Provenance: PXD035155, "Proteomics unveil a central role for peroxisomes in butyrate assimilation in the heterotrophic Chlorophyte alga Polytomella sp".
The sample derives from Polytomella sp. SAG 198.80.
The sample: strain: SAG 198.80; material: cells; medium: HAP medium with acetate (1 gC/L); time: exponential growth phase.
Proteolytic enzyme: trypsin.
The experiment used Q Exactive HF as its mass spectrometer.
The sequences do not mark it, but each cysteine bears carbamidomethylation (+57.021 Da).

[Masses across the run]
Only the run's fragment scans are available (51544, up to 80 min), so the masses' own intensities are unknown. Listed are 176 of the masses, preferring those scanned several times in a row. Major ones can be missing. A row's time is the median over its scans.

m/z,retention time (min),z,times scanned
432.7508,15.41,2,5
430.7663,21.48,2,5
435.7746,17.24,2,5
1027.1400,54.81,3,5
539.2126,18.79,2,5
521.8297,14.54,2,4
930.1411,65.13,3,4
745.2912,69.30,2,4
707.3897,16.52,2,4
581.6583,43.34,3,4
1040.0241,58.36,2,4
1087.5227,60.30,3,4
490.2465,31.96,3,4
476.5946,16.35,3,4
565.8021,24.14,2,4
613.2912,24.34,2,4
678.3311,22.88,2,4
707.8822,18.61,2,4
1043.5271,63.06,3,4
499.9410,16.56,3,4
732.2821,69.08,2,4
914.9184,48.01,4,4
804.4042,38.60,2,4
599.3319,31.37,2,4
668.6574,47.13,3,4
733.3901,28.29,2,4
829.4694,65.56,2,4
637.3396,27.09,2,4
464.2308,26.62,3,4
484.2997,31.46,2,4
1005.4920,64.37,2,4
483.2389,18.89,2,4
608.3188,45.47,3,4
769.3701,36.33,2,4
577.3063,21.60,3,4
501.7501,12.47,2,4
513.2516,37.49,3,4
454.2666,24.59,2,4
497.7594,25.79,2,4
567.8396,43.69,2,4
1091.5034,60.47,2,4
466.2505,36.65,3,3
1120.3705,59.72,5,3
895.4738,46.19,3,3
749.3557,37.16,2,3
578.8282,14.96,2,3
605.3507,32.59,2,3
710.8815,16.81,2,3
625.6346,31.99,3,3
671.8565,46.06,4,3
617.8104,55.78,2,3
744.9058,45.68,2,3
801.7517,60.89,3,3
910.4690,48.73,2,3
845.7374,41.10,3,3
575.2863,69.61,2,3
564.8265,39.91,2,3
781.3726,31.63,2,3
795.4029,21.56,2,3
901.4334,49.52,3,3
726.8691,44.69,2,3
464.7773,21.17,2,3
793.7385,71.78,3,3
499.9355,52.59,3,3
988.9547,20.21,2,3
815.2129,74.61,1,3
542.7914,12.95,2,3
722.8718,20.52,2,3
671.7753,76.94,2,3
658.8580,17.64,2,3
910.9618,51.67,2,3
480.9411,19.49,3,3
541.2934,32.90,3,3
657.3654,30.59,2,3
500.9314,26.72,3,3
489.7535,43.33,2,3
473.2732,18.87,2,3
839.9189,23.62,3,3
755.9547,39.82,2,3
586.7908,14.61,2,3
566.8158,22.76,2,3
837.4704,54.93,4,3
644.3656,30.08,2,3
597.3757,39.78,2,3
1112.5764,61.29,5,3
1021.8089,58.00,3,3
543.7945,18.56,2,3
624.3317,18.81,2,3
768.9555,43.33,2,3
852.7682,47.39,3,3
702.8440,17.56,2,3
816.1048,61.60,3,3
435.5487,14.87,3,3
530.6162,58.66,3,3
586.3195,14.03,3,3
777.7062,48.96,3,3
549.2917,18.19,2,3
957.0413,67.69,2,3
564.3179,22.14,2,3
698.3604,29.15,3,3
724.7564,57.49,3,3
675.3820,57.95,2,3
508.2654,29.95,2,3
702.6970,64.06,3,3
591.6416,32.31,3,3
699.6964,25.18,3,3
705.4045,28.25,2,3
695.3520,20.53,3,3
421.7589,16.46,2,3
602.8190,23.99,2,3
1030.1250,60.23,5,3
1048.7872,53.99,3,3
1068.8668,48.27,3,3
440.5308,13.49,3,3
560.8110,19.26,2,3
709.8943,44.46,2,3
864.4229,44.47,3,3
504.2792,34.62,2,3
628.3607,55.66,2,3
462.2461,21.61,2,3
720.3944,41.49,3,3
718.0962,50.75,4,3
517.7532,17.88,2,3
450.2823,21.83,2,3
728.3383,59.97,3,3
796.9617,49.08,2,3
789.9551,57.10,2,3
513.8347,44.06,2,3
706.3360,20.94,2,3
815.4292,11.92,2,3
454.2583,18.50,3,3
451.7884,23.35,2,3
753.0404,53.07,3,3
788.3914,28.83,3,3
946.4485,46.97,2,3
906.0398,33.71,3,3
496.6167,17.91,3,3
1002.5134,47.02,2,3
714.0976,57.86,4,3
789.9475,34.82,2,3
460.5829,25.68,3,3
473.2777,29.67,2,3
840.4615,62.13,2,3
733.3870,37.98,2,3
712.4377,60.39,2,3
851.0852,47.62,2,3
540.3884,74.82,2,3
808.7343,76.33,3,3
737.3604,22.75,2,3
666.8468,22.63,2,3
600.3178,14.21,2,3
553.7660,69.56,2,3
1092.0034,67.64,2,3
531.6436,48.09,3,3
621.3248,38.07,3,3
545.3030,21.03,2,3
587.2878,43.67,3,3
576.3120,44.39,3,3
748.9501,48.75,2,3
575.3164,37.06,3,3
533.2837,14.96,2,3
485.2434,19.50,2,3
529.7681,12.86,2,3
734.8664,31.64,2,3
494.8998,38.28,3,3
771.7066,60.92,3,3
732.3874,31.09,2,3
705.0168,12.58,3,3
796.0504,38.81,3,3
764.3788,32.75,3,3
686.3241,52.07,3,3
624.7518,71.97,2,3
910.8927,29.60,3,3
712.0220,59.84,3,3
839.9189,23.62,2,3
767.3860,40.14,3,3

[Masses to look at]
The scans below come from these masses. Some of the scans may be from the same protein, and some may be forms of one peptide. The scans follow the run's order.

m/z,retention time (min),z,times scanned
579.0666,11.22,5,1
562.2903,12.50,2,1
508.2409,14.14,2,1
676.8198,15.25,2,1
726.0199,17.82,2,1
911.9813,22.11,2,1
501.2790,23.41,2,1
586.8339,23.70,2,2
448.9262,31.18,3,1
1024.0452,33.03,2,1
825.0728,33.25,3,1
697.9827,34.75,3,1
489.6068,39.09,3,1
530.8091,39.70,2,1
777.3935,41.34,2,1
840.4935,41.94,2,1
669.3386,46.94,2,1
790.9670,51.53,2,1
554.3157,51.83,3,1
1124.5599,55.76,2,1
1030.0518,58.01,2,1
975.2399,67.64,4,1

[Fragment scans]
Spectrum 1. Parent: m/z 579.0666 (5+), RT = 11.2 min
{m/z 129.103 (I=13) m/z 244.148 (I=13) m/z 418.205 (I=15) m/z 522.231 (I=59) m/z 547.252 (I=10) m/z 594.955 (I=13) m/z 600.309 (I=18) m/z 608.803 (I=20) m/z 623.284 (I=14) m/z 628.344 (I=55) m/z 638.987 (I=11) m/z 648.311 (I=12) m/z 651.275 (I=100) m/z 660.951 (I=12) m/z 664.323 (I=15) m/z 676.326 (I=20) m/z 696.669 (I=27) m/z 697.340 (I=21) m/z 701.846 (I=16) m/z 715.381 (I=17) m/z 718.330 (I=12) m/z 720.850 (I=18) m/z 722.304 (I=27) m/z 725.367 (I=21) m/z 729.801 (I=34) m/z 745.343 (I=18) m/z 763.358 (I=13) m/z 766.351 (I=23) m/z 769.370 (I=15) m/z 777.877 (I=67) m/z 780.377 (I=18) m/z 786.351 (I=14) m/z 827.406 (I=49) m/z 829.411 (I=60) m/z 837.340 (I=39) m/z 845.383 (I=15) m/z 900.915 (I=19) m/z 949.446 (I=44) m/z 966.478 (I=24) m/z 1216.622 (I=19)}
Fragment matches:
m/z 418.21: y4
m/z 628.34: y6
m/z 715.38: y7
m/z 829.41: y8
m/z 966.48: y9
m/z 1216.62: y11
m/z 608.80: y11 2+
m/z 720.85: y13 2+
m/z 777.88: y14 2+
m/z 827.41: y15 2+
m/z 594.96: y16 3+
m/z 522.23: b4
m/z 651.28: b5
m/z 722.30: b6
m/z 837.34: b7
m/z 949.45: y9-NH3
m/z 600.31: y11-NH3 2+
m/z 769.37: y14-NH3 2+
Candidates, best first: {"SRYDEADNGTEVNSHHLHNSPLEGGR": "99%"}
Protein: P-type Ca(2+) transporter (PPAR00522_LOCUS7380, A0A7S0UWQ2, Polytomella parva)

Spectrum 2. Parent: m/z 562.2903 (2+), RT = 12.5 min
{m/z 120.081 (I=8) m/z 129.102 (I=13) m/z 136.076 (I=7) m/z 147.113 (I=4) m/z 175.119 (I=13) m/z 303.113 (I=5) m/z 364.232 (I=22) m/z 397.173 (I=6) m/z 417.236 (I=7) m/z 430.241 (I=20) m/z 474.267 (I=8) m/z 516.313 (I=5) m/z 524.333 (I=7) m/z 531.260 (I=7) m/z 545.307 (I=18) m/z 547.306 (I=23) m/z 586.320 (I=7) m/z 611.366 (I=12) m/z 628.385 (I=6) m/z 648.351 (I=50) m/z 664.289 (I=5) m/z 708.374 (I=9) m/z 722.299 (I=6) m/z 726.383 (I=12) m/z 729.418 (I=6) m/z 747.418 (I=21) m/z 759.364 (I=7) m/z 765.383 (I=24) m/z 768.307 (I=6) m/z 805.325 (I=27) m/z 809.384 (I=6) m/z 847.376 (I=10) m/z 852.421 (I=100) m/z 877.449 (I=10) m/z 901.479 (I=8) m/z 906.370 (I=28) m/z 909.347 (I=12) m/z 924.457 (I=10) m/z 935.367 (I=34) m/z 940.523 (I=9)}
Fragment matches:
m/z 147.11: y1
m/z 474.27: y5
m/z 545.31: y6
m/z 708.37: y7
m/z 765.38: y8
m/z 852.42: y9
m/z 129.10: y1-H2O
m/z 136.08: Imm-Y
Candidates, best first: {"SAISGYAGGNVK": "98%"}
Protein: peptide-methionine (S)-S-oxide reductase (PPAR00522_LOCUS13309, A0A7S0V5P0, Polytomella parva)

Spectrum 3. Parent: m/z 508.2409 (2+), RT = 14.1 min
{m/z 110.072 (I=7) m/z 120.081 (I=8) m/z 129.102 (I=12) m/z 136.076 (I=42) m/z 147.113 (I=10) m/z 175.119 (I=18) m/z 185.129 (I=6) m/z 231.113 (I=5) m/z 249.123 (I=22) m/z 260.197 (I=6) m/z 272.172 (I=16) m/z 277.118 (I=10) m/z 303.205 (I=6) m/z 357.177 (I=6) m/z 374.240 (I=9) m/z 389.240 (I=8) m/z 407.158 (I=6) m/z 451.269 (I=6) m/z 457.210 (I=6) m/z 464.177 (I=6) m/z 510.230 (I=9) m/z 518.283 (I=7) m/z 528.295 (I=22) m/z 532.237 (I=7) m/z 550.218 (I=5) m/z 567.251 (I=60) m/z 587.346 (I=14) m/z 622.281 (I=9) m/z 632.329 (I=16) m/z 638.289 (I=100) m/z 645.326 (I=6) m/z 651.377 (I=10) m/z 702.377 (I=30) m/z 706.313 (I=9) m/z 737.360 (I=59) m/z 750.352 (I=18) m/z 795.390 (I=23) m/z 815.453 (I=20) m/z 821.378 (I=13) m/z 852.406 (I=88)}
Fragment matches:
m/z 147.11: y1
m/z 389.24: y3
m/z 518.28: y4
m/z 632.33: y5
m/z 795.39: y6
m/z 852.41: y7
m/z 129.10: y1-H2O
m/z 357.18: int. NEL
m/z 407.16: int. YNE
m/z 464.18: int. GYNE
m/z 136.08: Imm-Y
Candidates, best first: {"YGYNELEK": "98%"}
Protein: P-type Ca(2+) transporter (PPAR00522_LOCUS7380, A0A7S0UWQ2, Polytomella parva)

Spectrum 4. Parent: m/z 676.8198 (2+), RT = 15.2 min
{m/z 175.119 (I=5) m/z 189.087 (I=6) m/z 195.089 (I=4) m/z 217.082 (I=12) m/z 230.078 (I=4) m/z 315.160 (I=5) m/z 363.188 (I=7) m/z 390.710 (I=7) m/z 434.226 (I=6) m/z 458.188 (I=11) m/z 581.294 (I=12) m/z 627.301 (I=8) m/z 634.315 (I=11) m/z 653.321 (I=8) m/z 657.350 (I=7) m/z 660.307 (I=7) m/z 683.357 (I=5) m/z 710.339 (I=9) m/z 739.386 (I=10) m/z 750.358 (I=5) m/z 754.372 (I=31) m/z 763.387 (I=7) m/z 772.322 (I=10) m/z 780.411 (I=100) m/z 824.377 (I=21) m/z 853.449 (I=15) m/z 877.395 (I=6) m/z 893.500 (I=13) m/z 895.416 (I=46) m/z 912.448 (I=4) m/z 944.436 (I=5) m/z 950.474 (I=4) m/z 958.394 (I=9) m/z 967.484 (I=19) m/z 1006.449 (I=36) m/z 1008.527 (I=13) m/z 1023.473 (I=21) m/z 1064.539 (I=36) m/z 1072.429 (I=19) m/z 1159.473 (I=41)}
Fragment matches:
m/z 175.12: y1
m/z 653.32: y5
m/z 754.37: y6
m/z 853.45: y7
m/z 967.48: y8
m/z 1064.54: y9
Candidates, best first: {"DGNPNVTFETTR selected as M+2": "95%"}
Protein: Phosphoenolpyruvate carboxylase (PPAR00522_LOCUS3346, A0A7S0Y925, Polytomella parva)

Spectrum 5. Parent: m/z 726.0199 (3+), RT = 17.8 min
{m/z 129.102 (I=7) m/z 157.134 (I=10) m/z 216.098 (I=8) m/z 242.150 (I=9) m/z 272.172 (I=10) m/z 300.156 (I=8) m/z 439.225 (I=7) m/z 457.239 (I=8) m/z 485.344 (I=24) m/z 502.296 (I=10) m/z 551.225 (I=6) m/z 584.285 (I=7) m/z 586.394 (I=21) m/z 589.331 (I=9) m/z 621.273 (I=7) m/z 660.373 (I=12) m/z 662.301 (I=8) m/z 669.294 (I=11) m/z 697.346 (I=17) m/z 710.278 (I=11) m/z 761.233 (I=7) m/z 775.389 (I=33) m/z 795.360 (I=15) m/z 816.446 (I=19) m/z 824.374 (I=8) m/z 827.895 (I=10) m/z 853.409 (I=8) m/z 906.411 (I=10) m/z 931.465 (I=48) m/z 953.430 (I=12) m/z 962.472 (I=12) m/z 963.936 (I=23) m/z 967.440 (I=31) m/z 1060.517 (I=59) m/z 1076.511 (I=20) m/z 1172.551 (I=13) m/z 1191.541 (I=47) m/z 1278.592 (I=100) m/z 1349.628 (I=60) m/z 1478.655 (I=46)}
Fragment matches:
m/z 485.34: y4
m/z 586.39: y5
m/z 816.45: y7
m/z 931.47: y8
m/z 1060.52: y9
m/z 1191.54: y10
m/z 1278.59: y11
m/z 1349.63: y12
m/z 1478.66: y13
m/z 242.15: b2
m/z 457.24: b4
m/z 129.10: y1-H2O
m/z 795.36: y14-NH3 2+
m/z 439.23: b4-H2O
m/z 216.10: int. QS
Candidates, best first: {"IQSQLQEASMEDDDTPLKK": "99%"}
Protein: P-type Ca(2+) transporter (PPAR00522_LOCUS7380, A0A7S0UWQ2, Polytomella parva)

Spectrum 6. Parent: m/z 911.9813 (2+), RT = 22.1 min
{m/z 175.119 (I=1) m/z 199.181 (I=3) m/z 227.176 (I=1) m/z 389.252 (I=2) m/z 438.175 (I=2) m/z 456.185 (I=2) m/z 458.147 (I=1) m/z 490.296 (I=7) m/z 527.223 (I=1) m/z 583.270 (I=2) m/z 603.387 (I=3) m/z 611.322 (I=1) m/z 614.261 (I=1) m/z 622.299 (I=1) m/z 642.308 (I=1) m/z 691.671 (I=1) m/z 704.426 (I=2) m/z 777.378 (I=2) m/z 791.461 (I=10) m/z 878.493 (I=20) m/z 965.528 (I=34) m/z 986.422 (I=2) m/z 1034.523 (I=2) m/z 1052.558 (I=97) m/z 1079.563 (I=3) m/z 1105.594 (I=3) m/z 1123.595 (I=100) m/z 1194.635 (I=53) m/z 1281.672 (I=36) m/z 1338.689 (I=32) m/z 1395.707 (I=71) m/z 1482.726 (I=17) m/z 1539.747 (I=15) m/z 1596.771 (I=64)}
Fragment matches:
m/z 175.12: y1
m/z 389.25: y3
m/z 490.30: y4
m/z 603.39: y5
m/z 704.43: y6
m/z 791.46: y7
m/z 878.49: y8
m/z 965.53: y9
m/z 1052.56: y10
m/z 1123.60: y11
m/z 1194.64: y12
m/z 1281.67: y13
m/z 1338.69: y14
m/z 1395.71: y15
m/z 1482.73: y16
m/z 1539.75: y17
m/z 1596.77: y18
m/z 227.18: b2
m/z 1105.59: y11-H2O
m/z 611.32: b8-H2O
m/z 199.18: a2
Candidates, best first: {"LLGGSGGSAASSSSTITTLR": "99%"}
Protein: P-type Ca(2+) transporter (PPAR00522_LOCUS7380, A0A7S0UWQ2, Polytomella parva)

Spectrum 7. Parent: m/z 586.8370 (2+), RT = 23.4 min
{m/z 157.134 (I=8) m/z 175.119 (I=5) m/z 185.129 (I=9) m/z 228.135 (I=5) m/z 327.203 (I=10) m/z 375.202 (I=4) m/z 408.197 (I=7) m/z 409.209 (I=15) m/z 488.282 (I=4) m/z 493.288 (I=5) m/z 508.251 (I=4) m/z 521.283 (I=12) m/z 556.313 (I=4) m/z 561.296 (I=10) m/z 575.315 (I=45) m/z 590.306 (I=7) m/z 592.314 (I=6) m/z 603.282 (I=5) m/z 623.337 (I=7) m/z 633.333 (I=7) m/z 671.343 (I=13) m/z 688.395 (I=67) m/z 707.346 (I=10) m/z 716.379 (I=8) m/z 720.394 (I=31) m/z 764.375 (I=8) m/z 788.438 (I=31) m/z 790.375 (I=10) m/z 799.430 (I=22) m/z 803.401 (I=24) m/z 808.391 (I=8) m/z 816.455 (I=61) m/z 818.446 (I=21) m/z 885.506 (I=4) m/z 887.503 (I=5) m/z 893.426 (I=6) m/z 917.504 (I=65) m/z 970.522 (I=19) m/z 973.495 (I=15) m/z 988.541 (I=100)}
Fragment matches:
m/z 175.12: y1
m/z 375.20: y3
m/z 488.28: y4
m/z 575.32: y5
m/z 688.40: y6
m/z 816.46: y7
m/z 917.50: y8
m/z 988.54: y9
m/z 185.13: b2
m/z 799.43: y7-NH3
m/z 970.52: y9-H2O
m/z 157.13: a2
Candidates, best first: {"ALATQLSLAER": "99%"}
Protein: Phosphoenolpyruvate carboxylase (PPAR00522_LOCUS3346, A0A7S0Y925, Polytomella parva)

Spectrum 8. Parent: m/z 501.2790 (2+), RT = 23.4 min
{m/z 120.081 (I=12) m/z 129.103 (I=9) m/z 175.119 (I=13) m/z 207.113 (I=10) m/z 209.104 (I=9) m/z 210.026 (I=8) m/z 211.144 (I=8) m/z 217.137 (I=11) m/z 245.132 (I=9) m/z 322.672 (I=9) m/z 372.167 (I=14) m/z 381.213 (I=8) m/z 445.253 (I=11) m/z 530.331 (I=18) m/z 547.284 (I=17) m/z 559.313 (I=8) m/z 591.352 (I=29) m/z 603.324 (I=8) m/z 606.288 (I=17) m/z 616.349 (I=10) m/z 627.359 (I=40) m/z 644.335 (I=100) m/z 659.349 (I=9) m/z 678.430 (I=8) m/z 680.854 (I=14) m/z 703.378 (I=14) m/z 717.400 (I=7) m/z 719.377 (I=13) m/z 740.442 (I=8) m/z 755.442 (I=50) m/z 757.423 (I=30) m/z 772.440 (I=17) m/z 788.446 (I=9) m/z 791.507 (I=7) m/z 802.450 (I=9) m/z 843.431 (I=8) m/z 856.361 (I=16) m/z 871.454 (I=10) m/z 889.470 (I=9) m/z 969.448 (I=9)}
Fragment matches:
m/z 175.12: y1
m/z 547.28: y5
m/z 644.34: y6
m/z 322.67: y6 2+
m/z 757.42: y7
m/z 245.13: b2
m/z 217.14: a2
Candidates, best first: {"LMLPGEVSR": "98%"}
Protein: peptidylprolyl isomerase (PPAR00522_LOCUS989, A0A7S0Y9R4, Polytomella parva)

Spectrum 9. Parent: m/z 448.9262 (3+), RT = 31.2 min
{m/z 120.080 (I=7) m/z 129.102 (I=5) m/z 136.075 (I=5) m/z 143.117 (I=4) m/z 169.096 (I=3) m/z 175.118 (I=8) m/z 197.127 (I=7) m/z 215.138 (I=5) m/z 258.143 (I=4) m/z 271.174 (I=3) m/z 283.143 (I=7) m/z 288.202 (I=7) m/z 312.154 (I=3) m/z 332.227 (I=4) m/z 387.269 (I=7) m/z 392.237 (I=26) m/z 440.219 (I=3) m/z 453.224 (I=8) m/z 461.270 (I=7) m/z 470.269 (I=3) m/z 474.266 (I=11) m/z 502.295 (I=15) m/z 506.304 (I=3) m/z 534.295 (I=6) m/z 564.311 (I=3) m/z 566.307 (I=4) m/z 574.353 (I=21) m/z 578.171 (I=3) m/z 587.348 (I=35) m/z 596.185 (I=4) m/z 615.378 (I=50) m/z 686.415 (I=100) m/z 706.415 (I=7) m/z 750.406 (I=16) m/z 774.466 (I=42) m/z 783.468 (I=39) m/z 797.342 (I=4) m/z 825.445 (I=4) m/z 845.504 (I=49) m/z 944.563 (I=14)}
Fragment matches:
m/z 332.23: y3
m/z 461.27: y4
m/z 574.35: y5
m/z 774.47: y7
m/z 845.50: y8
m/z 944.56: y9
m/z 129.10: y1-H2O
m/z 312.15: b3-H2O
m/z 215.14: a2
m/z 258.14: int. SAV
Candidates, best first: {"EISAVASILEGKK": "99%"}
Protein: Arginine deiminase (PPAR00522_LOCUS5458, A0A7S0UQV8, Polytomella parva)

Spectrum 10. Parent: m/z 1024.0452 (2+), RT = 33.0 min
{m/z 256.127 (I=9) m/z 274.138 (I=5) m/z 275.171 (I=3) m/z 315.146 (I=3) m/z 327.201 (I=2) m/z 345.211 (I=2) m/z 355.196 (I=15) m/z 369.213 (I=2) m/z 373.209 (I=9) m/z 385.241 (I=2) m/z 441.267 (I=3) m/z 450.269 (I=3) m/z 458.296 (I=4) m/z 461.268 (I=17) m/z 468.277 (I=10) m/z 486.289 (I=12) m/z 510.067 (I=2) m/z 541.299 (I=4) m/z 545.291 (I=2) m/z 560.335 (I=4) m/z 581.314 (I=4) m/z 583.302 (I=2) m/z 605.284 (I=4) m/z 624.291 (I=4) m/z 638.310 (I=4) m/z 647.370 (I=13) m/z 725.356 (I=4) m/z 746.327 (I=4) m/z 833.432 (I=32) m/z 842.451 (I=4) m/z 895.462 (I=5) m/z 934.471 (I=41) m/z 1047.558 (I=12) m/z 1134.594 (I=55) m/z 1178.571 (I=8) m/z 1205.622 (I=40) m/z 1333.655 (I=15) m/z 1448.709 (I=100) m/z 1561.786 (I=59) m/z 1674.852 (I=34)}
Fragment matches:
m/z 275.17: y2
m/z 461.27: y4
m/z 560.34: y5
m/z 647.37: y6
m/z 833.43: y8
m/z 934.47: y9
m/z 1047.56: y10
m/z 1134.59: y11
m/z 1205.62: y12
m/z 1448.71: y14
m/z 1561.79: y15
m/z 1674.85: y16
m/z 274.14: b3
m/z 373.21: b4
m/z 486.29: b5
m/z 842.45: b8
m/z 256.13: b3-H2O
m/z 355.20: b4-H2O
m/z 468.28: b5-H2O
m/z 345.21: a4
m/z 458.30: a5
m/z 385.24: int. ATVL
m/z 441.27: int. VLID
Candidates, best first: {"TATVLIDQASLTGESVSVQK": "99%"}
Protein: P-type Ca(2+) transporter (PPAR00522_LOCUS7380, A0A7S0UWQ2, Polytomella parva)

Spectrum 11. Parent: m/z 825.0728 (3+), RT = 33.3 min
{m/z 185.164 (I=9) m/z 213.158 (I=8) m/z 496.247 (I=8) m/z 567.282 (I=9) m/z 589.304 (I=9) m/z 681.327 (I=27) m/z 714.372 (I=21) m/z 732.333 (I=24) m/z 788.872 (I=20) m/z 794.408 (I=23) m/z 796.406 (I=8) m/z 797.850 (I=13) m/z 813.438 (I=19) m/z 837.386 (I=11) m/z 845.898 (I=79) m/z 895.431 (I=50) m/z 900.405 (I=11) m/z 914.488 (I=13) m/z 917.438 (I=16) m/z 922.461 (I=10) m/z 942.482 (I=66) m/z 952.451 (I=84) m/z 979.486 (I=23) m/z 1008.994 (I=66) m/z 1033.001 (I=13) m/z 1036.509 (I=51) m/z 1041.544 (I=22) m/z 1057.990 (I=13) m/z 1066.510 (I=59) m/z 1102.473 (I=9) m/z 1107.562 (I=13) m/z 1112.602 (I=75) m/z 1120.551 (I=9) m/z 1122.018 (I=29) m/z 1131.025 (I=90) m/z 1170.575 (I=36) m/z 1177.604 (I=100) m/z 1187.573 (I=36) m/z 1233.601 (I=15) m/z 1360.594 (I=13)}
Fragment matches:
m/z 917.44: y7
m/z 732.33: y13 2+
m/z 788.87: y14 2+
m/z 845.90: y15 2+
m/z 895.43: y16 2+
m/z 952.45: y17 2+
m/z 1008.99: y18 2+
m/z 1066.51: y19 2+
m/z 1131.03: y20 2+
m/z 1187.57: y21 2+
m/z 213.16: b2
m/z 900.41: y7-NH3
m/z 1102.47: y9-NH3
m/z 837.39: y15-NH3 2+
m/z 1057.99: y19-NH3 2+
m/z 1122.02: y20-H2O 2+
m/z 185.16: a2
Candidates, best first: {"VLEDLNVNLSSGLSDEEAEQRR": "90%"}
Protein: P-type Ca(2+) transporter (PPAR00522_LOCUS7380, A0A7S0UWQ2, Polytomella parva)

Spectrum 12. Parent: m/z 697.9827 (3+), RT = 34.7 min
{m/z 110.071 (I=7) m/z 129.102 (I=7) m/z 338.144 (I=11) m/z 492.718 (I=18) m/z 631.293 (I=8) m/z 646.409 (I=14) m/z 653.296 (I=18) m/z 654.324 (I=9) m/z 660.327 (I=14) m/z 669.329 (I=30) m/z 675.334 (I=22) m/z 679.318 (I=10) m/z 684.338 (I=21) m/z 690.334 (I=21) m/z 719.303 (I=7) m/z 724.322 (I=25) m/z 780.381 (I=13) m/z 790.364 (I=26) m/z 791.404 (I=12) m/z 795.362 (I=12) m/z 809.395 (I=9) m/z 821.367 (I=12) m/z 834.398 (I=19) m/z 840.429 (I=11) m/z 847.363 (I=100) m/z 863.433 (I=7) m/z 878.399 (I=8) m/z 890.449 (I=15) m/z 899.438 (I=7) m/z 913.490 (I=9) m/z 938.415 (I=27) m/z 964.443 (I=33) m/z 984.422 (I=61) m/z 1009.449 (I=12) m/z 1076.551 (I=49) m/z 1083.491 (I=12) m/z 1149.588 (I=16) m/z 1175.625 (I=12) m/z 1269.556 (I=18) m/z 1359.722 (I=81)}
Fragment matches:
m/z 719.30: y5
m/z 847.36: y7
m/z 984.42: y8
m/z 492.72: y8 2+
m/z 1083.49: y9
m/z 1269.56: y11
m/z 821.37: y15 2+
m/z 631.29: y17 3+
m/z 338.14: b3
m/z 653.30: b6
m/z 724.32: b7
m/z 938.42: b9
m/z 1009.45: b10
m/z 110.07: Imm-H
Candidates, best first: {"[Acetyl]-ASHLSDAVDAVHGAWDENR": "99%"}
Protein: GDT1 family protein (PPAR00522_LOCUS2115, A0A7S0YAH0, Polytomella parva)

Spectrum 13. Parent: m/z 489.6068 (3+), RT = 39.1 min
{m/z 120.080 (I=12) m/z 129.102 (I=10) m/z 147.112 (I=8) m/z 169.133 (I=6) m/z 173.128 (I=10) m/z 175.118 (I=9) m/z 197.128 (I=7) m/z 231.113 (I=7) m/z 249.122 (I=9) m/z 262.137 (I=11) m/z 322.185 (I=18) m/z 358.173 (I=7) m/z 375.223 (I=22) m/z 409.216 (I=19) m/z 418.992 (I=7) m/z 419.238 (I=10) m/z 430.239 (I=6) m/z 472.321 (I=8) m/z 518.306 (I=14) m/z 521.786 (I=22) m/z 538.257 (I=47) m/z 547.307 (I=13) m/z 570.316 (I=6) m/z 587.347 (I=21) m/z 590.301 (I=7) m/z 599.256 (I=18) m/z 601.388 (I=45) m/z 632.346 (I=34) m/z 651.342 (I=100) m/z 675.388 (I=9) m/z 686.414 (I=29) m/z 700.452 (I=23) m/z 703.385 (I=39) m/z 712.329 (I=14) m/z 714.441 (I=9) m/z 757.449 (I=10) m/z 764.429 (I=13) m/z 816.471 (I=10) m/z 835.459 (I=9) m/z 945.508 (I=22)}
Fragment matches:
m/z 175.12: y1
m/z 409.22: y3
m/z 538.26: y4
m/z 651.34: y5
m/z 764.43: y6
m/z 835.46: y7
m/z 322.19: b3
m/z 419.24: b4
m/z 518.31: b5
m/z 632.35: b6
m/z 703.39: b7
m/z 816.47: b8
m/z 675.39: a7
m/z 169.13: int. PV-CO
m/z 197.13: int. PV
m/z 120.08: Imm-F
Candidates, best first: {"AHLPVNALLEFSR": "99%"}
Protein: P-type Ca(2+) transporter (PPAR00522_LOCUS7380, A0A7S0UWQ2, Polytomella parva)

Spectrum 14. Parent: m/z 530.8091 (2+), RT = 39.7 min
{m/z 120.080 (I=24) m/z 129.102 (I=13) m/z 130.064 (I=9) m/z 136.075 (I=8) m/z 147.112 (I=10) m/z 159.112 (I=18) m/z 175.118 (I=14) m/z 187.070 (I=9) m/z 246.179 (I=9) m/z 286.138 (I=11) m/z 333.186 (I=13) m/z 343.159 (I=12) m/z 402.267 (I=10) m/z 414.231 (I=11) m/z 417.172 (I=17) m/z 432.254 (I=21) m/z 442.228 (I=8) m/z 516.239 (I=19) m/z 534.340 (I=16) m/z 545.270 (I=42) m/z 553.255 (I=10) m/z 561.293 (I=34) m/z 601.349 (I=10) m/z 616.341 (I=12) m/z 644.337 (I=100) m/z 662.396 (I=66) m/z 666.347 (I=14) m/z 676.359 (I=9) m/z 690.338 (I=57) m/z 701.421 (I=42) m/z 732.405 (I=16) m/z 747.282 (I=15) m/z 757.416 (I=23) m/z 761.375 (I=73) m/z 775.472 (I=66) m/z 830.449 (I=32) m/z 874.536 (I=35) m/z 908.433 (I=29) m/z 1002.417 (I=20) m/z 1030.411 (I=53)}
Fragment matches:
m/z 175.12: y1
m/z 534.34: y4
m/z 662.40: y5
m/z 775.47: y6
m/z 874.54: y7
m/z 187.07: b2
m/z 286.14: b3
m/z 120.08: Imm-F
Candidates, best first: {"GEVIQVLFR": "99%"}
Protein: Threonylcarbamoyladenosine tRNA methylthiotransferase (PPAR00522_LOCUS13107, A0A7S0V8Q1, Polytomella parva)

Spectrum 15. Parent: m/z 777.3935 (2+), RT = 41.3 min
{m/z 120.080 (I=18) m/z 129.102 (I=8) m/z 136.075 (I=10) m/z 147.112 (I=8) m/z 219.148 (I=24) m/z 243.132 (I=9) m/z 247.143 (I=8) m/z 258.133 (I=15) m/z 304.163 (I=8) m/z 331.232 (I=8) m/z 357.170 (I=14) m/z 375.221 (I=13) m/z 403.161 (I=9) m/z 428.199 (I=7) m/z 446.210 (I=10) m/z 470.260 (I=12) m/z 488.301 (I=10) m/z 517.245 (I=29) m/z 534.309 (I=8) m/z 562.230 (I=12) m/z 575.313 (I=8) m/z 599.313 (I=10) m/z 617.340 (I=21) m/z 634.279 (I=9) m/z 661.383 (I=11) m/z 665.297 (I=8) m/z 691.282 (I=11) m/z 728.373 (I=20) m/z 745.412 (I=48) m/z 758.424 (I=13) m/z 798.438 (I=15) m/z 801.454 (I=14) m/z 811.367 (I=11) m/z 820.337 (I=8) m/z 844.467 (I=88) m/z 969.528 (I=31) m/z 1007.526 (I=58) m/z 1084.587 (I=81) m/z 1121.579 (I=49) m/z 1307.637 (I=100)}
Fragment matches:
m/z 147.11: y1
m/z 375.22: y3
m/z 488.30: y4
m/z 617.34: y5
m/z 745.41: y6
m/z 844.47: y7
m/z 1007.53: y8
m/z 1121.58: y9
m/z 1307.64: y11
m/z 247.14: b2
m/z 304.16: b3
m/z 129.10: y1-H2O
m/z 728.37: y6-NH3
m/z 219.15: a2
m/z 243.13: int. EI
m/z 470.26: int. VQEI
m/z 120.08: Imm-F
m/z 136.08: Imm-Y
Candidates, best first: {"VFGENYVQEIVEK": "99%"}
Protein: Pyridoxal phosphate homeostasis protein (PPAR00522_LOCUS21237, A0A7S0VPC5, Polytomella parva)

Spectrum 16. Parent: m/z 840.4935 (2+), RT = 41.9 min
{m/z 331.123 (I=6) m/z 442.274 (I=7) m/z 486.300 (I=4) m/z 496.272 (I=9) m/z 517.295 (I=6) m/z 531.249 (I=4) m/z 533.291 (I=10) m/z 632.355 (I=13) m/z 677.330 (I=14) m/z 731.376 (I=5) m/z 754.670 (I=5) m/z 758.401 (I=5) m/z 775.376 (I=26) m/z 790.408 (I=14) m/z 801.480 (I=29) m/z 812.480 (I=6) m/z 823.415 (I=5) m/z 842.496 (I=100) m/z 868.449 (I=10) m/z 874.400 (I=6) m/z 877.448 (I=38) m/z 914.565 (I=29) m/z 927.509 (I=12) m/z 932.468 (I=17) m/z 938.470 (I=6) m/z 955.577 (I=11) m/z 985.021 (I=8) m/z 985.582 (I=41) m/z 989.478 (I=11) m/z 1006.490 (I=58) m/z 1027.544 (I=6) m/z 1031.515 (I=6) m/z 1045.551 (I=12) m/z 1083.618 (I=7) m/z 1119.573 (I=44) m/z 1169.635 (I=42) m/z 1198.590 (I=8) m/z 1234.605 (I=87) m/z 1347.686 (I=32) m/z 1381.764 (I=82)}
Fragment matches:
m/z 486.30: y4
m/z 801.48: y7
m/z 914.57: y8
m/z 1381.76: y13
Candidates, best first: {"ALLPNGQAITLTPTLR selected as M+1": "55%"}
Protein: P-type Ca(2+) transporter (PPAR00522_LOCUS7380, A0A7S0UWQ2, Polytomella parva), if the peptide is right

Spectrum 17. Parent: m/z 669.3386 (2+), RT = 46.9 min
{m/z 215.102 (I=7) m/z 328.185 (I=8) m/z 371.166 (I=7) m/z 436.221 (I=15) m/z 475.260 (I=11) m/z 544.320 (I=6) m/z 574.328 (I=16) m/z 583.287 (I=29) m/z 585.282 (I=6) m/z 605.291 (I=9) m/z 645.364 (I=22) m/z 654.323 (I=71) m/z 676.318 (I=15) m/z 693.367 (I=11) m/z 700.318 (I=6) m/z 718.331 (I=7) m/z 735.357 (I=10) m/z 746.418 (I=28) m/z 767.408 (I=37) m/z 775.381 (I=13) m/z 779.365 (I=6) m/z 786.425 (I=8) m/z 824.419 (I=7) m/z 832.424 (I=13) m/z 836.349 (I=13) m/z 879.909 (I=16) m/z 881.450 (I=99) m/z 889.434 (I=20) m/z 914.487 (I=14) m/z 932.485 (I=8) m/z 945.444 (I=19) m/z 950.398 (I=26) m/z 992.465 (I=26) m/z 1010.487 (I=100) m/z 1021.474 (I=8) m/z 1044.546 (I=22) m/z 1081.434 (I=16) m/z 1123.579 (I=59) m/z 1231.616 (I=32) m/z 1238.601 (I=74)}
Fragment matches:
m/z 436.22: y4
m/z 583.29: y5
m/z 654.32: y6
m/z 767.41: y7
m/z 881.45: y8
m/z 1010.49: y9
m/z 1123.58: y10
m/z 1238.60: y11
m/z 215.10: b2
m/z 328.19: b3
Candidates, best first: {"VDLENLAFSAMK": "99%"}
Protein: Arginine deiminase (PPAR00522_LOCUS5458, A0A7S0UQV8, Polytomella parva)
Probable second peptide in the scan: MALGLPVAAVMNCADNTGAK/3 at m/z 668.66, with y7 676.32, y8 836.35, y9 950.40, y10 1081.43

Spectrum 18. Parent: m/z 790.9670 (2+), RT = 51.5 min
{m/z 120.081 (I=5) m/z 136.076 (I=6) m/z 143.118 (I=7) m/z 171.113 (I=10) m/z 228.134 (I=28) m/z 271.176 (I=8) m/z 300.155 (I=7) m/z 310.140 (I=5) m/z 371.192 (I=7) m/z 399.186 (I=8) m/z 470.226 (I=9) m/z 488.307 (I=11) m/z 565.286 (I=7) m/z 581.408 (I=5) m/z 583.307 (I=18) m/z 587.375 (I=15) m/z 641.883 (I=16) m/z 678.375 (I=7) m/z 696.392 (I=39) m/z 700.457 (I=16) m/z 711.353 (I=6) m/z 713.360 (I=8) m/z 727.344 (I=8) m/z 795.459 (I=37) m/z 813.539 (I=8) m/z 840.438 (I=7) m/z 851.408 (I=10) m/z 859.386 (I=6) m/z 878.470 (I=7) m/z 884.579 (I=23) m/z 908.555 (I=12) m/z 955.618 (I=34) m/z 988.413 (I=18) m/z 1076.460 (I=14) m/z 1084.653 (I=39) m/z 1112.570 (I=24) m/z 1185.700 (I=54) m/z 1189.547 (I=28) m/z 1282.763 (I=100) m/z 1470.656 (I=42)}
Fragment matches:
m/z 488.31: y4
m/z 587.38: y5
m/z 700.46: y6
m/z 813.54: y7
m/z 884.58: y8
m/z 955.62: y9
m/z 1084.65: y10
m/z 1185.70: y11
m/z 1282.76: y12
m/z 641.88: y12 2+
m/z 171.11: b2
m/z 228.13: b3
m/z 143.12: a2
m/z 399.19: int. APTE
m/z 470.23: int. PTEAA
m/z 583.31: int. PTEAAL
Candidates, best first: {"AVGAPTEAALLVLVEK": "99%"}
Protein: P-type Ca(2+) transporter (PPAR00522_LOCUS7380, A0A7S0UWQ2, Polytomella parva)

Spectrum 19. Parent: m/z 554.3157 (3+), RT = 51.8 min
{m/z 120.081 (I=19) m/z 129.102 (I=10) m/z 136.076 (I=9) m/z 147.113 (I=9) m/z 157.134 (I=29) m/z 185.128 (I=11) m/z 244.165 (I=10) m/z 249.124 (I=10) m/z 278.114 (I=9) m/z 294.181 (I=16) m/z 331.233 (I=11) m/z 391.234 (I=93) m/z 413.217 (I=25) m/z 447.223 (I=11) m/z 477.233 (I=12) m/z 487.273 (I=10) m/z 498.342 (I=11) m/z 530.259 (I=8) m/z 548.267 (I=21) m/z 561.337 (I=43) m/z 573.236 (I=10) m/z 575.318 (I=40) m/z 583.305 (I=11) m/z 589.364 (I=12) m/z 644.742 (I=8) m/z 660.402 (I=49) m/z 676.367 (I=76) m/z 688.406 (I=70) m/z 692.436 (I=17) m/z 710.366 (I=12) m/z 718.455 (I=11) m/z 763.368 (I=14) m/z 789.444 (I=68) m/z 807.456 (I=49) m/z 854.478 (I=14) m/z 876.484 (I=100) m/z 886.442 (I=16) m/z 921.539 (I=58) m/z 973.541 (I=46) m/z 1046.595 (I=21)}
Fragment matches: none made
Candidates, best first: no reliable match

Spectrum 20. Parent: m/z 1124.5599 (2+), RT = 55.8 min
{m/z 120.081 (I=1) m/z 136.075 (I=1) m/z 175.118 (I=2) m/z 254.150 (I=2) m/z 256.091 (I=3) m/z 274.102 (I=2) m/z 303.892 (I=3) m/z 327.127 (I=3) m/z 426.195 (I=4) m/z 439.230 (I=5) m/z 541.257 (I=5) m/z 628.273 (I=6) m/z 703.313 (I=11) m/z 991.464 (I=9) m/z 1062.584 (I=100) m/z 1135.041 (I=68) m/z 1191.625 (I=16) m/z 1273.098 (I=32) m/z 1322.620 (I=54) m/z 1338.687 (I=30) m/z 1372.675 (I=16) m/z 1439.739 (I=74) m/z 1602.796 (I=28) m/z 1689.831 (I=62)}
Fragment matches:
m/z 175.12: y1
m/z 439.23: y3
m/z 1062.58: y9
m/z 1191.63: y10
m/z 1338.69: y11
m/z 1439.74: y12
m/z 1602.80: y13
m/z 1689.83: y14
m/z 274.10: b3
m/z 256.09: b3-H2O
m/z 541.26: b6-H2O
m/z 120.08: Imm-F
m/z 136.08: Imm-Y
Candidates, best first: {"DTGLTASYTFEPLSNLVYTR": "90%"}
Protein: Arginine deiminase (PPAR00522_LOCUS5458, A0A7S0UQV8, Polytomella parva)

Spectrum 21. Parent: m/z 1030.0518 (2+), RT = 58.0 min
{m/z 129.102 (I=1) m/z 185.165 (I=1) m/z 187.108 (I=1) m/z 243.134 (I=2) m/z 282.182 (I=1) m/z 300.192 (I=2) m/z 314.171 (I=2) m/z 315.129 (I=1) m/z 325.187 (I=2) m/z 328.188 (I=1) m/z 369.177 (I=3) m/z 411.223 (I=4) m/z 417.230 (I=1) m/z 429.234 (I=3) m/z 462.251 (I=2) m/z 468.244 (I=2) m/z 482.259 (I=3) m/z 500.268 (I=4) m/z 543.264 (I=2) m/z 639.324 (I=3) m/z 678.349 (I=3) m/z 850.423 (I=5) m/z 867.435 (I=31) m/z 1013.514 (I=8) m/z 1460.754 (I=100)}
Fragment matches:
m/z 462.25: y4
m/z 1460.75: y13
m/z 187.11: b2
m/z 300.19: b3
m/z 429.23: b4
m/z 500.27: b5
m/z 129.10: y1-H2O
m/z 282.18: b3-H2O
m/z 411.22: b4-H2O
m/z 482.26: b5-H2O
m/z 243.13: int. IE
m/z 314.17: int. IEA
m/z 325.19: int. PNL
Candidates, best first: {"SVIEAVPNLSMIETIDSIK": "90%"}
Protein: Pyridoxal phosphate homeostasis protein (PPAR00522_LOCUS21237, A0A7S0VPC5, Polytomella parva)

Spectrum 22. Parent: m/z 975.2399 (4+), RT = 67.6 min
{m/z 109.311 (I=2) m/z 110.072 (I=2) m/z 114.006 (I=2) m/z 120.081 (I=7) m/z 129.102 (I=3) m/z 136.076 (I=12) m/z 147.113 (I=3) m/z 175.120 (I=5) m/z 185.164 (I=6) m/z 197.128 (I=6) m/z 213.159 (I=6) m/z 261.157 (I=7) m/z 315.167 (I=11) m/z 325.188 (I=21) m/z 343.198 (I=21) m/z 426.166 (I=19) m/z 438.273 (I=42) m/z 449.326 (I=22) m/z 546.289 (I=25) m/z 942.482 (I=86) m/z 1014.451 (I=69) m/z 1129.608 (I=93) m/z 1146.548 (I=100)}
Fragment matches: none made
Candidates, best first: no peptide assigned

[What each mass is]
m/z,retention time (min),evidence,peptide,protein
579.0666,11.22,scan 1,SRYDEADNGTEVNSHHLHNSPLEGGR,P-type Ca(2+) transporter (A0A7S0UWQ2)
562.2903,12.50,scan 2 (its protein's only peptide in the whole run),SAISGYAGGNVK,peptide-methionine (S)-S-oxide reductase (A0A7S0V5P0) (rests on one peptide)
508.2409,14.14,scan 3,YGYNELEK,P-type Ca(2+) transporter (A0A7S0UWQ2)
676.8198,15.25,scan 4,DGNPNVTFETTR selected as M+2,Phosphoenolpyruvate carboxylase (A0A7S0Y925)
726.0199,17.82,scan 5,IQSQLQEASMEDDDTPLKK,P-type Ca(2+) transporter (A0A7S0UWQ2)
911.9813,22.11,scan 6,LLGGSGGSAASSSSTITTLR,P-type Ca(2+) transporter (A0A7S0UWQ2)
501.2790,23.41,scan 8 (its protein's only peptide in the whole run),LMLPGEVSR,peptidylprolyl isomerase (A0A7S0Y9R4) (rests on one peptide)
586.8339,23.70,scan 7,ALATQLSLAER,Phosphoenolpyruvate carboxylase (A0A7S0Y925)
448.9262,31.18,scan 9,EISAVASILEGKK,Arginine deiminase (A0A7S0UQV8)
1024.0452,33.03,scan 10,TATVLIDQASLTGESVSVQK,P-type Ca(2+) transporter (A0A7S0UWQ2)
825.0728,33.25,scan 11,VLEDLNVNLSSGLSDEEAEQRR,P-type Ca(2+) transporter (A0A7S0UWQ2)
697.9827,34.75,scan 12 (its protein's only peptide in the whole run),[Acetyl]-ASHLSDAVDAVHGAWDENR,GDT1 family protein (A0A7S0YAH0) (rests on one peptide)
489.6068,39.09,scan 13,AHLPVNALLEFSR,P-type Ca(2+) transporter (A0A7S0UWQ2)
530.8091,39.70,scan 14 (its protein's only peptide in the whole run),GEVIQVLFR,Threonylcarbamoyladenosine tRNA methylthiotransferase (A0A7S0V8Q1) (rests on one peptide)
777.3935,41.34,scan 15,VFGENYVQEIVEK,Pyridoxal phosphate homeostasis protein (A0A7S0VPC5)
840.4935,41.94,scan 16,ALLPNGQAITLTPTLR selected as M+1 (uncertain),"P-type Ca(2+) transporter (A0A7S0UWQ2), if the peptide is right"
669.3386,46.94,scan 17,VDLENLAFSAMK,Arginine deiminase (A0A7S0UQV8)
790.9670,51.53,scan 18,AVGAPTEAALLVLVEK,P-type Ca(2+) transporter (A0A7S0UWQ2)
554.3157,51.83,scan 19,unlabelled,-
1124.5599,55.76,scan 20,DTGLTASYTFEPLSNLVYTR,Arginine deiminase (A0A7S0UQV8)
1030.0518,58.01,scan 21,SVIEAVPNLSMIETIDSIK,Pyridoxal phosphate homeostasis protein (A0A7S0VPC5)
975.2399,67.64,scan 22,unlabelled,-

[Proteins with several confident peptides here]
- Scans 1, 3, 5, 6, 10, 11, 13 and 18: 8 peptides of P-type Ca(2+) transporter (PPAR00522_LOCUS7380, A0A7S0UWQ2, Polytomella parva). These scans cover residues 17-38, 41-48, 175-194, 240-258, 493-518, 550-585 and 605-617 of its 1224 residues. Scan 16 may belong here too.
- Scans 4 and 7: 2 peptides of Phosphoenolpyruvate carboxylase (PPAR00522_LOCUS3346, A0A7S0Y925, Polytomella parva). These scans cover residues 278-289 and 325-335 of its 368 residues.
- Scans 9, 17 and 20: 3 peptides of Arginine deiminase (PPAR00522_LOCUS5458, A0A7S0UQV8, Polytomella parva). These scans cover residues 31-43, 124-135 and 190-209 of its 453 residues.
- Scans 15 and 21: 2 peptides of Pyridoxal phosphate homeostasis protein (PPAR00522_LOCUS21237, A0A7S0VPC5, Polytomella parva). These scans cover residues 77-89 and 112-130 of its 294 residues.